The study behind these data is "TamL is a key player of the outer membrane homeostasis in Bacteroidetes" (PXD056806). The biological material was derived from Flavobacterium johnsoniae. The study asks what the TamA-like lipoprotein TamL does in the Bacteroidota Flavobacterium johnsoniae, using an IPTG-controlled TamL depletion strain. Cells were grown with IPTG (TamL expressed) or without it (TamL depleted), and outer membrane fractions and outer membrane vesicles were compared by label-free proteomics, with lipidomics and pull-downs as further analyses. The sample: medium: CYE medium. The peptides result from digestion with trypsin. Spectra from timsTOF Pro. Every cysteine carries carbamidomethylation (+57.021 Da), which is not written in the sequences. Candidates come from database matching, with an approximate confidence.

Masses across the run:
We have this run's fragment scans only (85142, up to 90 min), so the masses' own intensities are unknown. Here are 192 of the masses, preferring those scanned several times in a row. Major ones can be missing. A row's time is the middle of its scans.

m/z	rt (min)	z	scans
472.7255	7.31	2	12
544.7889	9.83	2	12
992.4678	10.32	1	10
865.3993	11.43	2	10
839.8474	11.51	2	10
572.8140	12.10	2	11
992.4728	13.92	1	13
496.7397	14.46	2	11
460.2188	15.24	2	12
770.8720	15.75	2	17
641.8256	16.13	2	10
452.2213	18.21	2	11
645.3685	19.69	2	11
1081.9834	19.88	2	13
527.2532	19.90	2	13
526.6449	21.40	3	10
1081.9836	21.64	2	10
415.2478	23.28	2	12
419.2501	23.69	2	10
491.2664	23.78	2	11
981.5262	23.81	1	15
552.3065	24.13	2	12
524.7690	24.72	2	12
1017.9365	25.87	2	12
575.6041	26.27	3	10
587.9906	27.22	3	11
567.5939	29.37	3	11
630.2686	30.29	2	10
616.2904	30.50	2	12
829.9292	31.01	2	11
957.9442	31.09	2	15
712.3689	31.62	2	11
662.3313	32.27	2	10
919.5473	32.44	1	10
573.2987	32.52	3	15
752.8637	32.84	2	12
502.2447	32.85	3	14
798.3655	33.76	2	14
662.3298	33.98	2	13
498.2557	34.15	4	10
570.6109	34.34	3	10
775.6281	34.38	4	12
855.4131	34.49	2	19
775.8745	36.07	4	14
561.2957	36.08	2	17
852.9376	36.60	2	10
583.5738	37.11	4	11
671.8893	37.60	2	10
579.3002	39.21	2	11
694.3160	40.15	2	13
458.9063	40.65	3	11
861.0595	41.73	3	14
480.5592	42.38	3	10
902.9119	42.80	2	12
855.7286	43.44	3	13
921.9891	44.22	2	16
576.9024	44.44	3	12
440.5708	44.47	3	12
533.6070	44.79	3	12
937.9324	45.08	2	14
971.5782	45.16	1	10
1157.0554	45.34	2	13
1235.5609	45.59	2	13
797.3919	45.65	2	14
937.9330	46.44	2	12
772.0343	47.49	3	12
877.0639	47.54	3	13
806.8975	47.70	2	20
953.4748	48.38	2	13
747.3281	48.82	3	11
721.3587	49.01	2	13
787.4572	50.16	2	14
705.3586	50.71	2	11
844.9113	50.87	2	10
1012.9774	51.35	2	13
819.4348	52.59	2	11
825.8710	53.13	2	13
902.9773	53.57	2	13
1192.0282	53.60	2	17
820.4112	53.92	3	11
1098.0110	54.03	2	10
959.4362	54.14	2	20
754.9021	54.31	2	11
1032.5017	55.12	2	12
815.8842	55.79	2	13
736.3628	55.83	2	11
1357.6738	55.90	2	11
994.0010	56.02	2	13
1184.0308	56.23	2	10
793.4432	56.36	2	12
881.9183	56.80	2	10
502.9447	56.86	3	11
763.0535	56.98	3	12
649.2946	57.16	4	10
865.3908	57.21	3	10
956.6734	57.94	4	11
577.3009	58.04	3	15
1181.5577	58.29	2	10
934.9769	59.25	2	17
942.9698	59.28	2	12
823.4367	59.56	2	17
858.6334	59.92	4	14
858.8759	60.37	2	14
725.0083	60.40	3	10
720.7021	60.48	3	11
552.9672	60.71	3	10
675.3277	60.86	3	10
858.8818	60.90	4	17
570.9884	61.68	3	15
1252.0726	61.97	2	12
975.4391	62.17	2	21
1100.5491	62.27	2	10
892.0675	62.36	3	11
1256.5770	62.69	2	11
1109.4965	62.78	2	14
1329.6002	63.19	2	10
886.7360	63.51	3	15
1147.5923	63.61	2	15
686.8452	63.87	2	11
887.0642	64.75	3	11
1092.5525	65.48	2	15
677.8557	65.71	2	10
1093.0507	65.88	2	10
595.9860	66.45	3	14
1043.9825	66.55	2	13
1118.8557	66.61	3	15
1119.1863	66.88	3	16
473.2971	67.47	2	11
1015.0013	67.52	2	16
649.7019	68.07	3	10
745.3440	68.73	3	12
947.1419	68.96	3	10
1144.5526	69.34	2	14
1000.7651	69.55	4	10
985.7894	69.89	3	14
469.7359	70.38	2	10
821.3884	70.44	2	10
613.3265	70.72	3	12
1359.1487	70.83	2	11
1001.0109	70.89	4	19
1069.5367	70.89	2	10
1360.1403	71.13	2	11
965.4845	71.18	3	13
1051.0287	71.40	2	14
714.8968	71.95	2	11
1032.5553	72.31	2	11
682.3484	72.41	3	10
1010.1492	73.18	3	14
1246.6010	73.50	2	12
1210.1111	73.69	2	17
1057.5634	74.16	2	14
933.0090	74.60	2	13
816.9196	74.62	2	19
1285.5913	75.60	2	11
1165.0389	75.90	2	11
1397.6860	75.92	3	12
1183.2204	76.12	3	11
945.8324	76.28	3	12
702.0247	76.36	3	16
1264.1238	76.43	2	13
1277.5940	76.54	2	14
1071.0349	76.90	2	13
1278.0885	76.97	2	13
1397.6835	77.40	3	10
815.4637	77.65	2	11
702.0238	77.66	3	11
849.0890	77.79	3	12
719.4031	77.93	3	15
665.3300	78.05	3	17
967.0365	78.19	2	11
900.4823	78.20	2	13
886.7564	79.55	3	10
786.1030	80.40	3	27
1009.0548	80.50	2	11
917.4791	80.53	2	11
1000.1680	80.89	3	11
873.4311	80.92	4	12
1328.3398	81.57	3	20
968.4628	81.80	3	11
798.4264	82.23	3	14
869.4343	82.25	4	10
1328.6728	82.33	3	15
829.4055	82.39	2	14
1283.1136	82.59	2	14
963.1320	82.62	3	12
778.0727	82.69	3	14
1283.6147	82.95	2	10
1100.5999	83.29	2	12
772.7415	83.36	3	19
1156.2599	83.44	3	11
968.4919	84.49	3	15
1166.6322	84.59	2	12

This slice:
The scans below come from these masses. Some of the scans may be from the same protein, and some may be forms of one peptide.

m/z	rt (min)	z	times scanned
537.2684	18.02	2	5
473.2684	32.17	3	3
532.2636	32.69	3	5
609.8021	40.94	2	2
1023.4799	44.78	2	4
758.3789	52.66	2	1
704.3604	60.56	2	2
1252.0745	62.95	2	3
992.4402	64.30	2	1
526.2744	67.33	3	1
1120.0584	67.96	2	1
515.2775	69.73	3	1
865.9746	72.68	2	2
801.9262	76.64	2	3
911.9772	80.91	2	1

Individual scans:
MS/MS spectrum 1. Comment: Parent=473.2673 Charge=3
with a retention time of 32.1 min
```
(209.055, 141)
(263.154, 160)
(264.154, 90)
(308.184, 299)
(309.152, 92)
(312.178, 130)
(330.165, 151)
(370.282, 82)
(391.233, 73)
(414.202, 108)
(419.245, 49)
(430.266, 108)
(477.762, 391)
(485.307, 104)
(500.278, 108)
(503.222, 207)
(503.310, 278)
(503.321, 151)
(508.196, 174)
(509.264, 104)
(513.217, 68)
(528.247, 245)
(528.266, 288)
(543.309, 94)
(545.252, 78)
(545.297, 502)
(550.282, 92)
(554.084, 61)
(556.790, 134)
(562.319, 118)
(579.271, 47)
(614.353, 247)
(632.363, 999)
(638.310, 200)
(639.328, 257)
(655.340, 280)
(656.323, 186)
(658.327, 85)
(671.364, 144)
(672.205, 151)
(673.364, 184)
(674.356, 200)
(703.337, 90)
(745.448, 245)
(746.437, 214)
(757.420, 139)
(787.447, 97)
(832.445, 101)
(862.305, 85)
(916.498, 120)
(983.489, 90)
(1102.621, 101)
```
Top candidate: KSTLDQIEDIKK (probable)
From: Beta-carotene 15,15'-monooxygenase (BKM63_22840, A0A1J7BM67)
Matched peaks: 330.165 -> int(TLD) | 370.282 -> y3-H2O | 430.266 -> b4 | 485.307 -> y4-H2O | 503.321 -> y4 | 528.266 -> b5-NH3 | 545.297 -> b5 | 614.353 -> y5-H2O | 632.363 -> y5 | 655.340 -> b6-H2O | 656.323 -> b6-NH3 | 673.364 -> b6 | 745.448 -> y6

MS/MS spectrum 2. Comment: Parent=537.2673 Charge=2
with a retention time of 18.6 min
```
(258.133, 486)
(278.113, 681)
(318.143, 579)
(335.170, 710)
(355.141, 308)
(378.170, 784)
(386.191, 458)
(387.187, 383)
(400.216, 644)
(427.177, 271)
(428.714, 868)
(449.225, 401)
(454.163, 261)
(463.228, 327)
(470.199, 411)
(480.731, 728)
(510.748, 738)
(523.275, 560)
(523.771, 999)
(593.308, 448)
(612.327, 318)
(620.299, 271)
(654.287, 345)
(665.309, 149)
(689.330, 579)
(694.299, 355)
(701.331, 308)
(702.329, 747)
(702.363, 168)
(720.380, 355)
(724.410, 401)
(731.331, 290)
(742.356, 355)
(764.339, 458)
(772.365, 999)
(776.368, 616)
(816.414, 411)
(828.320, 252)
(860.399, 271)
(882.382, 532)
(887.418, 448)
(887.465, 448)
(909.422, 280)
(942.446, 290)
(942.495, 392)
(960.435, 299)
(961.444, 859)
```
Top candidate: unknown

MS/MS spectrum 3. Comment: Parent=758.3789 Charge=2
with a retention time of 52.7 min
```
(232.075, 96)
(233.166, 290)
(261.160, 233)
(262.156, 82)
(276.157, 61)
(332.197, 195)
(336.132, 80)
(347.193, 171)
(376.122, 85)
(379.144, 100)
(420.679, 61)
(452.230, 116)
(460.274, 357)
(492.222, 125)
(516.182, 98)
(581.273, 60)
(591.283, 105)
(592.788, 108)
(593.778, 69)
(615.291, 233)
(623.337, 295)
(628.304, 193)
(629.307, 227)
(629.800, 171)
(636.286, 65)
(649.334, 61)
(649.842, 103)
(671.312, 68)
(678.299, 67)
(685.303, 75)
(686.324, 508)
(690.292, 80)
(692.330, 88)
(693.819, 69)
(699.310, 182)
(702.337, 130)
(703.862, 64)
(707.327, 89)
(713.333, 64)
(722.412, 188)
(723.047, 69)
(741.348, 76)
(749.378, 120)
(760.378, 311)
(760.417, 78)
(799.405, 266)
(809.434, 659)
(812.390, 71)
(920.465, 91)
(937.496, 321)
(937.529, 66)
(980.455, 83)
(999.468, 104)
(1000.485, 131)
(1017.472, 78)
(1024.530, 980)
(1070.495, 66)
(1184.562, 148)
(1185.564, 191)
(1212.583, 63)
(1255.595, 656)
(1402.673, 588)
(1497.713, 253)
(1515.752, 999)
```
Top candidate: IFACSQSVYLAEK (secure)
From: ribose-phosphate diphosphokinase (SAMN05444388_101815, A0A1M6Q1E4)
Matched peaks: 232.075 -> int(AC) | 233.166 -> a2 | 261.160 -> b2 | 276.157 -> y2 | 332.197 -> b3 | 347.193 -> y3 | 379.144 -> int(FAC) | 460.274 -> y4 | 492.222 -> b4 | 592.788 -> y10++ | 623.337 -> y5 | 628.304 -> y11++ | 690.292 -> b6-NH3 | 707.327 -> b6 | 722.412 -> y6 | 749.378 -> parent-H2O++ | 809.434 -> y7 | 920.465 -> y8-NH3 | 937.496 -> y8 | 1024.530 -> y9 | 1184.562 -> y10 | 1185.564 -> y10 M+1 | 1255.595 -> y11 | 1402.673 -> y12 | 1515.752 -> parent

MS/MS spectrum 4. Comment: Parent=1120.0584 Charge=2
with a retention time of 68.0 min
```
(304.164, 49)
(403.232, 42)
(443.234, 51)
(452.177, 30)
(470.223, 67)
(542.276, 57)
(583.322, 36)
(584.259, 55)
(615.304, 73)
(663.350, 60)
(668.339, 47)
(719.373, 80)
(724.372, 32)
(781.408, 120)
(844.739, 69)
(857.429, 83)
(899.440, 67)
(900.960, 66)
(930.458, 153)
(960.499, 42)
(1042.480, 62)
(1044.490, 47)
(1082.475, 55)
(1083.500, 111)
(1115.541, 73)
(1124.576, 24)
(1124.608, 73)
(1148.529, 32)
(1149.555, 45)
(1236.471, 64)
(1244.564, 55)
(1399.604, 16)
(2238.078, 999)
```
Top candidate: VVENPEITLEANPDDLSVER (probable)
From: Heme chaperone HemW (Fjoh_1376, A5FK61)
Matched peaks: 304.164 -> y2 | 403.232 -> y3 | 781.408 -> b7 | 899.440 -> y16++ | 930.458 -> y8 | 1044.490 -> y9 | 1115.541 -> y10 | 1124.576 -> b10 | 1244.564 -> y11

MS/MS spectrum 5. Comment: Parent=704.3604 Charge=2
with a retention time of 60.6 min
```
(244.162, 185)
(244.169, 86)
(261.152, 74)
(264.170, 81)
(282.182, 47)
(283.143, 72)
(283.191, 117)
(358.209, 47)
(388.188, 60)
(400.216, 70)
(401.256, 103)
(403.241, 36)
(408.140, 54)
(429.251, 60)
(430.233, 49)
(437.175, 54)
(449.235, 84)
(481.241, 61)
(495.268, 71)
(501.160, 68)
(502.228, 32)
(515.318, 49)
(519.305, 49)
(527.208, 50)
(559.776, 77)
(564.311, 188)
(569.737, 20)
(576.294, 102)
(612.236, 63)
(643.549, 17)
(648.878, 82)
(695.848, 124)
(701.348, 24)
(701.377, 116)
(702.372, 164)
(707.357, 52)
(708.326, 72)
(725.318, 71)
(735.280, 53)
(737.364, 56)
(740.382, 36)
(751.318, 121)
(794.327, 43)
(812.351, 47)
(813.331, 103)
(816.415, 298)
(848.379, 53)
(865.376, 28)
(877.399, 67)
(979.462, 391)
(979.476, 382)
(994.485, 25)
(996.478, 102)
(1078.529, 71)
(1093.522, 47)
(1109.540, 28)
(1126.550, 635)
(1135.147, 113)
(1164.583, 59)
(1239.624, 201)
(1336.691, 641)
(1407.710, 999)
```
Top candidate: APIFYDGEISAPK (secure)
From: DUF4251 domain-containing protein (SAMN05444388_102315, A0A1M5IZ26)
Matched peaks: 244.169 -> y2 | 264.170 -> b3-H2O | 282.182 -> b3 | 401.256 -> a4 | 429.251 -> b4 | 481.241 -> y9-H2O++ | 515.318 -> y5 | 695.848 -> parent-NH3++ | 701.377 -> y7 | 816.415 -> y8 | 979.476 -> y9 | 1093.522 -> b10 | 1126.550 -> y10 | 1239.624 -> y11 | 1336.691 -> y12 | 1407.710 -> parent

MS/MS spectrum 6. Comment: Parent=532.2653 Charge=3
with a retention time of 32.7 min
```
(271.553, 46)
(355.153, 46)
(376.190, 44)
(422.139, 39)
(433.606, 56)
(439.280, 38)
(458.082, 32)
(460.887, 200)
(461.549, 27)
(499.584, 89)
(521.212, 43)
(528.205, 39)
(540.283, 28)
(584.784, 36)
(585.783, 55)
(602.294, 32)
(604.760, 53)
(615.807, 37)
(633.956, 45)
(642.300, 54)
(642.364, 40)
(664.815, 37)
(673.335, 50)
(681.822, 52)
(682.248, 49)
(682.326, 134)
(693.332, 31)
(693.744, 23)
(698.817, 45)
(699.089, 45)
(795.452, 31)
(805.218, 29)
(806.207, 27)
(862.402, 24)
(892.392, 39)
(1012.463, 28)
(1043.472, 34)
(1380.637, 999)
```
Top candidate: TIDWRPTYSVNDK (favoured)
From: DUF4350 domain-containing protein (SAMN05444388_10632, A0A1M5PTY6), if the peptide is right
Matched peaks: 376.190 -> y3 | 460.887 -> y11+++ | 540.283 -> y9++ | 681.822 -> y11-H2O++ | 682.326 -> y11-NH3++ | 1380.637 -> y11

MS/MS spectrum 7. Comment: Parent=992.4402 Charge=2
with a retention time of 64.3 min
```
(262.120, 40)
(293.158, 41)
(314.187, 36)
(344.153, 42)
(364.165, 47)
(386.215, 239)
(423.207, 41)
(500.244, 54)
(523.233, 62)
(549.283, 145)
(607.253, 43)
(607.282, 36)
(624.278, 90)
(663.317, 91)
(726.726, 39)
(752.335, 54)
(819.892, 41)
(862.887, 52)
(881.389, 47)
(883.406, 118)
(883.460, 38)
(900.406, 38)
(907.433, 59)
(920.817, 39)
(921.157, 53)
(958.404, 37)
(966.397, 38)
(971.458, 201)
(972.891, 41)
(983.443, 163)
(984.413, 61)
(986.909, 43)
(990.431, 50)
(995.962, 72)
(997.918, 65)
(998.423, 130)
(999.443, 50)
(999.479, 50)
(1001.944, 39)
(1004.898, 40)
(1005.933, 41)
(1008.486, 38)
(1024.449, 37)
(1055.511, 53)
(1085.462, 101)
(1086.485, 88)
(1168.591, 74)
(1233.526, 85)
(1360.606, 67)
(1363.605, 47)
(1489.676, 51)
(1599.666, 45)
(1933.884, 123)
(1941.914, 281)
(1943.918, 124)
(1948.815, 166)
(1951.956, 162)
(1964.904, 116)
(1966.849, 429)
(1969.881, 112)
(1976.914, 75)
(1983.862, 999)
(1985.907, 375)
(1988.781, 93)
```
Top candidate: unknown

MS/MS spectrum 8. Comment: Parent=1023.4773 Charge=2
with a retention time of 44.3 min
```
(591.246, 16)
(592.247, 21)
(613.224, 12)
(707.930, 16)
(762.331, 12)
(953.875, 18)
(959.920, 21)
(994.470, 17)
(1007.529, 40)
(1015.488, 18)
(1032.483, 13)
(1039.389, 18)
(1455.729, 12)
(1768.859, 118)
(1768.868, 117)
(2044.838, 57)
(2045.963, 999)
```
Top candidate: unassigned

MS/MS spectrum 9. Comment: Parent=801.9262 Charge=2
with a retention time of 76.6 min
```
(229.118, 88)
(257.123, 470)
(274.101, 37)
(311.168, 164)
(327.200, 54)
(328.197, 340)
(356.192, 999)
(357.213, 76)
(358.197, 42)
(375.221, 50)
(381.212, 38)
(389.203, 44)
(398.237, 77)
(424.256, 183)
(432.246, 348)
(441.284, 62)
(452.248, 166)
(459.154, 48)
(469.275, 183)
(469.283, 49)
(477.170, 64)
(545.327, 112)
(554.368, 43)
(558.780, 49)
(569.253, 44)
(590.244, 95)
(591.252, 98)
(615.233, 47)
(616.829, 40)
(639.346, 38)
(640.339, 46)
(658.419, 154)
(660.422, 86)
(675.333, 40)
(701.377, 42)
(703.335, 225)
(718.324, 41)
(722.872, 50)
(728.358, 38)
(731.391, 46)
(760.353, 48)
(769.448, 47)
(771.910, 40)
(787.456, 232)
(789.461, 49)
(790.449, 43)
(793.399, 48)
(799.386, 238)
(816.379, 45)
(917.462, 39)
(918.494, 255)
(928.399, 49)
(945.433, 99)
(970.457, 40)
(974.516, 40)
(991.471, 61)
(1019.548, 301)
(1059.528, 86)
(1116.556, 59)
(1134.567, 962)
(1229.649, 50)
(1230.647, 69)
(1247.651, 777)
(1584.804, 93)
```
Top candidate: AANVIDTMELIGEVK (secure)
From: ribose-phosphate diphosphokinase (SAMN05444388_101815, A0A1M6Q1E4)
Matched peaks: 229.118 -> int(ID) | 257.123 -> b3 | 327.200 -> int(NVI) | 328.197 -> a4 | 356.192 -> b4 | 357.213 -> y3-H2O | 358.197 -> y3-NH3 | 375.221 -> y3 | 398.237 -> int(ANVI) | 432.246 -> y4 | 441.284 -> a5 | 452.248 -> b5-NH3 | 469.275 -> b5 | 545.327 -> y5 | 558.780 -> y10-H2O++ | 769.448 -> y7-H2O | 787.456 -> y7 | 918.494 -> y8 | 928.399 -> b9-NH3 | 945.433 -> b9 | 1019.548 -> y9 | 1116.556 -> y10-H2O | 1134.567 -> y10 | 1229.649 -> y11-H2O | 1230.647 -> y11-H2O M+1 | 1247.651 -> y11

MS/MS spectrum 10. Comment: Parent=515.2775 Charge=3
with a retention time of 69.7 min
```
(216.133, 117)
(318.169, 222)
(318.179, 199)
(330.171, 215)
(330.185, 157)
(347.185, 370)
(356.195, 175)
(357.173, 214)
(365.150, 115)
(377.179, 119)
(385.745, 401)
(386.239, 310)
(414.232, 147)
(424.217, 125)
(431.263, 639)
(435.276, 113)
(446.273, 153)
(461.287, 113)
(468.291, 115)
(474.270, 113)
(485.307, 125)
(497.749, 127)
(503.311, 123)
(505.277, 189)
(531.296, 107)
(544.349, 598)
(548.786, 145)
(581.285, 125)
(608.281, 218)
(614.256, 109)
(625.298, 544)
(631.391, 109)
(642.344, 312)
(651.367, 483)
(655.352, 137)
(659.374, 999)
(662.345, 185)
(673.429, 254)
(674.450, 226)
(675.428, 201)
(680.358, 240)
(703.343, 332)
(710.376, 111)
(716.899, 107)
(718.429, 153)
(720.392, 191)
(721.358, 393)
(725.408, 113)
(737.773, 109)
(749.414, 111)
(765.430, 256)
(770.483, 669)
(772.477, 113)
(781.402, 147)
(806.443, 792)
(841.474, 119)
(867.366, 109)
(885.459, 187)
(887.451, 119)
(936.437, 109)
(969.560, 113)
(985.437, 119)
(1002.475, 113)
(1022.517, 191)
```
Top candidate: NQRPELFDILNGK (secure)
From: Sulfate adenylyltransferase subunit 2 (Fjoh_1502, A5FJT4)
Matched peaks: 216.133 -> y4++ | 318.179 -> y3 | 330.185 -> y6++ | 414.232 -> y4-NH3 | 431.263 -> y4 | 544.349 -> y5 | 608.281 -> b5-NH3 | 625.298 -> b5 | 642.344 -> y6-NH3 | 651.367 -> y11++ | 659.374 -> y6 | 662.345 -> b11-NH3++ | 721.358 -> b6-NH3 | 806.443 -> y7 | 885.459 -> b7

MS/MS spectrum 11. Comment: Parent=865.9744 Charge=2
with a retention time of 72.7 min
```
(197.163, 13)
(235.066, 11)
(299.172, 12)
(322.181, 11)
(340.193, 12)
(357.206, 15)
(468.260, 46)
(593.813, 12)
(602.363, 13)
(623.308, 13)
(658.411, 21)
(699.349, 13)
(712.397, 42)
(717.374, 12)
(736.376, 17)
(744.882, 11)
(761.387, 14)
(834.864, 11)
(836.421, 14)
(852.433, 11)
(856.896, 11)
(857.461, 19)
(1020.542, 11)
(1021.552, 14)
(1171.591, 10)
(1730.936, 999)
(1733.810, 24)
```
Top candidate: KAANVIDTMELIGEVK (uncertain)
From: ribose-phosphate diphosphokinase (SAMN05444388_101815, A0A1M6Q1E4), if the peptide is right
Matched peaks: 593.813 -> b11++ | 658.411 -> y6 | 712.397 -> b7 | 857.461 -> parent-NH3++ | 1730.936 -> parent

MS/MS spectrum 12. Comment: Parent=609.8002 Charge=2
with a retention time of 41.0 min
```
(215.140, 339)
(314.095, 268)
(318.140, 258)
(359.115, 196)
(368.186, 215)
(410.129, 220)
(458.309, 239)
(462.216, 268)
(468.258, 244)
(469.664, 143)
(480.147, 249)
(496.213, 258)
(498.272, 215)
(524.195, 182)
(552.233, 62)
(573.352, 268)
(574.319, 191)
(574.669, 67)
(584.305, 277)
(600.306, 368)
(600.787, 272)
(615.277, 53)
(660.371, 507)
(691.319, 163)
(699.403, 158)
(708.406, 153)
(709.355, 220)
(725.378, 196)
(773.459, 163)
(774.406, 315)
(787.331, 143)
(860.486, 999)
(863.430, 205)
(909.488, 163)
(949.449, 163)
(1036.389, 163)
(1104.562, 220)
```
Top candidate: NDESLSDAVIR (secure)
From: 8-oxo-dGTP diphosphatase (SAMN05444388_10956, A0A1M5RY32)
Matched peaks: 359.115 -> b3 | 458.309 -> y4 | 600.787 -> parent-H2O++ | 660.371 -> y6 | 773.459 -> y7 | 860.486 -> y8 | 1104.562 -> y10

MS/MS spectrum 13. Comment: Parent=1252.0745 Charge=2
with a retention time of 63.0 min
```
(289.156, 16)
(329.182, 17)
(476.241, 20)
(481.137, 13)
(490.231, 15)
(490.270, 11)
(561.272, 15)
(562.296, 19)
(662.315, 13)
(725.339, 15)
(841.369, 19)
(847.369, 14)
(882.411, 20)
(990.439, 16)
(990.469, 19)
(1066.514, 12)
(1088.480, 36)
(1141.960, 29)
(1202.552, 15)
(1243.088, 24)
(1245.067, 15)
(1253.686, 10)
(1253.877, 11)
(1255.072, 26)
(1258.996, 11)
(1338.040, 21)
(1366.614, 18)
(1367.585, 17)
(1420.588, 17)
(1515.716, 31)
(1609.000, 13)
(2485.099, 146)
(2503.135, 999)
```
Top candidate: unassigned

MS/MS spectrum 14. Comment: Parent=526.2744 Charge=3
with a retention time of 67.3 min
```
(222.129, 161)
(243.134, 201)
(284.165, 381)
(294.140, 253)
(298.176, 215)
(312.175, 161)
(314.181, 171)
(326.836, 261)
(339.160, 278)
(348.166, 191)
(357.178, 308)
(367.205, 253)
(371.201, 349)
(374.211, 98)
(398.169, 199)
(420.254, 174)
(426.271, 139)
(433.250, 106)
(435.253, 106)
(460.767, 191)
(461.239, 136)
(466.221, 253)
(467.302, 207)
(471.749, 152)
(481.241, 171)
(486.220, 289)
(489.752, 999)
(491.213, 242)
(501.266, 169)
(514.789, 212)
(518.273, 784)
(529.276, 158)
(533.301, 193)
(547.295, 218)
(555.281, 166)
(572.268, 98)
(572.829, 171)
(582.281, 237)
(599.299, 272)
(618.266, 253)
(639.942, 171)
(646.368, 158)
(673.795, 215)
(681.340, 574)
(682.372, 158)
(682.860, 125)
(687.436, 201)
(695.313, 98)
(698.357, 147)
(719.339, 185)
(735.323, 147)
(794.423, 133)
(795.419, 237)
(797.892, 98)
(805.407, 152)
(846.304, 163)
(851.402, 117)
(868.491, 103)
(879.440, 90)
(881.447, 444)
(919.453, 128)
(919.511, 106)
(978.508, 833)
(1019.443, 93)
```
Top candidate: ENIEIPSIYFSHK (secure)
From: Sulfate adenylyltransferase subunit 2 (Fjoh_1502, A5FJT4)
Matched peaks: 298.176 -> int(IPS) | 339.160 -> b3-H2O | 357.178 -> b3 | 371.201 -> y3 | 398.169 -> int(YFS) | 461.239 -> int(PSIY) | 481.241 -> y8-NH3++ | 486.220 -> b4 | 489.752 -> y8++ | 518.273 -> y4 | 582.281 -> b5-NH3 | 599.299 -> b5 | 681.340 -> y5 | 794.423 -> y6 | 879.440 -> b8-NH3 | 881.447 -> y7 | 978.508 -> y8

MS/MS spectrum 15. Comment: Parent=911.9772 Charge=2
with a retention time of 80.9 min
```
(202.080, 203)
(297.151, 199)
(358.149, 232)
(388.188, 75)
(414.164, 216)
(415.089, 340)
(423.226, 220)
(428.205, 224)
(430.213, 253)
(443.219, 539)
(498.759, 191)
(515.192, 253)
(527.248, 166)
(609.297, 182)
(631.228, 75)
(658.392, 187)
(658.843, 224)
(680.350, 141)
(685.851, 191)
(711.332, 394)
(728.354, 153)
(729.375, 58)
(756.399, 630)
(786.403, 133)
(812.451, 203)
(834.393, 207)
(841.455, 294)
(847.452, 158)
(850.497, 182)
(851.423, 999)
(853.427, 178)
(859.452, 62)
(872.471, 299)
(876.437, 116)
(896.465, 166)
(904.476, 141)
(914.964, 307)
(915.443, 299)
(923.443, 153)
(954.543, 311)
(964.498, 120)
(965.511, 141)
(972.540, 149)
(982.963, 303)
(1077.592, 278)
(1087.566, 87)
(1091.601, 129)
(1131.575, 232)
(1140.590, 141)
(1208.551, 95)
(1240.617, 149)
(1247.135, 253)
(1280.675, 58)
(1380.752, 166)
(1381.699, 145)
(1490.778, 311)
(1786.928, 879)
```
Top candidate: NSLQTTTLLDAIEEFK (probable)
From: Sulfate adenylyltransferase subunit 2 (Fjoh_1502, A5FJT4)
Matched peaks: 202.080 -> b2 | 297.151 -> b3-H2O | 423.226 -> y3 | 443.219 -> b4 | 527.248 -> b5-NH3 | 728.354 -> b7-H2O | 834.393 -> y7-NH3 | 841.455 -> b8-H2O | 851.423 -> y7 | 859.452 -> b8 | 954.543 -> b9-H2O | 964.498 -> y8 | 972.540 -> b9 | 1077.592 -> y9 | 1087.566 -> b10 | 1140.590 -> b11-H2O | 1380.752 -> y12 | 1490.778 -> y13-H2O

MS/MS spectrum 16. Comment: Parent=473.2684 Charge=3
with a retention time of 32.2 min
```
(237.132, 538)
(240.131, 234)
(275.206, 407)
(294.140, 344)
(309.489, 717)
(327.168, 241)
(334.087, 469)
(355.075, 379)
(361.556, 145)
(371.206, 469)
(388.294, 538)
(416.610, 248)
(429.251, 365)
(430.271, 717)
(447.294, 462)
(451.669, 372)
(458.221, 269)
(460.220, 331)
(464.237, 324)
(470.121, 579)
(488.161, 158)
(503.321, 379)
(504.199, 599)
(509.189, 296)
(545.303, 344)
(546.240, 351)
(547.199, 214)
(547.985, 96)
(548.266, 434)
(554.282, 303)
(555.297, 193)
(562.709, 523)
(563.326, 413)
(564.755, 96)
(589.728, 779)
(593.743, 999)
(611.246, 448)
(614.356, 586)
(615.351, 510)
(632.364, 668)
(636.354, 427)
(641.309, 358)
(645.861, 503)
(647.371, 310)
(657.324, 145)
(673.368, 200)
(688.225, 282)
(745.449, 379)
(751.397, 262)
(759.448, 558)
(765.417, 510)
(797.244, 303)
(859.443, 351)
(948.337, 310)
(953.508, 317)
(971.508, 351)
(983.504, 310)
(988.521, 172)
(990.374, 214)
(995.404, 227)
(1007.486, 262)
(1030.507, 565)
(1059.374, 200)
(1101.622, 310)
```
The same precursor as scan 1 and at about the same time. The peaks in common include scan 1's b4, b5, y4, y5 and y6.
Top candidate: KSTLDQIEDIKK (secure)
From: Beta-carotene 15,15'-monooxygenase (BKM63_22840, A0A1J7BM67)
Matched peaks: 275.206 -> y2 | 388.294 -> y3 | 430.271 -> b4 | 503.321 -> y4 | 545.303 -> b5 | 614.356 -> y5-H2O | 632.364 -> y5 | 636.354 -> b11++ | 745.449 -> y6 | 971.508 -> y8-NH3 | 988.521 -> y8 | 1030.507 -> b9 | 1101.622 -> y9

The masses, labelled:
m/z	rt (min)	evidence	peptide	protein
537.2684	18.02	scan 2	no label	-
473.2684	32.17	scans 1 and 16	KSTLDQIEDIKK	Beta-carotene 15,15'-monooxygenase (A0A1J7BM67)
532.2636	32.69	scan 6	TIDWRPTYSVNDK (uncertain)	DUF4350 domain-containing protein (A0A1M5PTY6), if the peptide is right
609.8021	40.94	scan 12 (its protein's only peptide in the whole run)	NDESLSDAVIR	8-oxo-dGTP diphosphatase (A0A1M5RY32) (rests on one peptide)
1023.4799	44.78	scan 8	no label	-
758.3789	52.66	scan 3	IFACSQSVYLAEK	ribose-phosphate diphosphokinase (A0A1M6Q1E4)
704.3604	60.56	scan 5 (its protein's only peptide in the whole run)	APIFYDGEISAPK	DUF4251 domain-containing protein (A0A1M5IZ26) (rests on one peptide)
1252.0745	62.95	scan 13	no label	-
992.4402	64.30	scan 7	no label	-
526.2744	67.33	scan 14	ENIEIPSIYFSHK	Sulfate adenylyltransferase subunit 2 (A5FJT4)
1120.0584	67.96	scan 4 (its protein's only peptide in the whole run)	VVENPEITLEANPDDLSVER	Heme chaperone HemW (A5FK61) (rests on one peptide)
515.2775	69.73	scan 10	NQRPELFDILNGK	Sulfate adenylyltransferase subunit 2 (A5FJT4)
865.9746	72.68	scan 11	KAANVIDTMELIGEVK (uncertain)	ribose-phosphate diphosphokinase (A0A1M6Q1E4), if the peptide is right
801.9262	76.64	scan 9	AANVIDTMELIGEVK	ribose-phosphate diphosphokinase (A0A1M6Q1E4)
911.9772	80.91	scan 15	NSLQTTTLLDAIEEFK	Sulfate adenylyltransferase subunit 2 (A5FJT4)

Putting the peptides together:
- Scans 3 and 9: 2 peptides of ribose-phosphate diphosphokinase (SAMN05444388_101815, A0A1M6Q1E4). These scans cover residues 10-22 and 199-213 of its 313 residues. Scan 11 may belong here too.
- Scans 10, 14 and 15: 3 peptides of Sulfate adenylyltransferase subunit 2 (Fjoh_1502, A5FJT4). These scans cover residues 110-125, 160-172 and 199-211 of its 299 residues.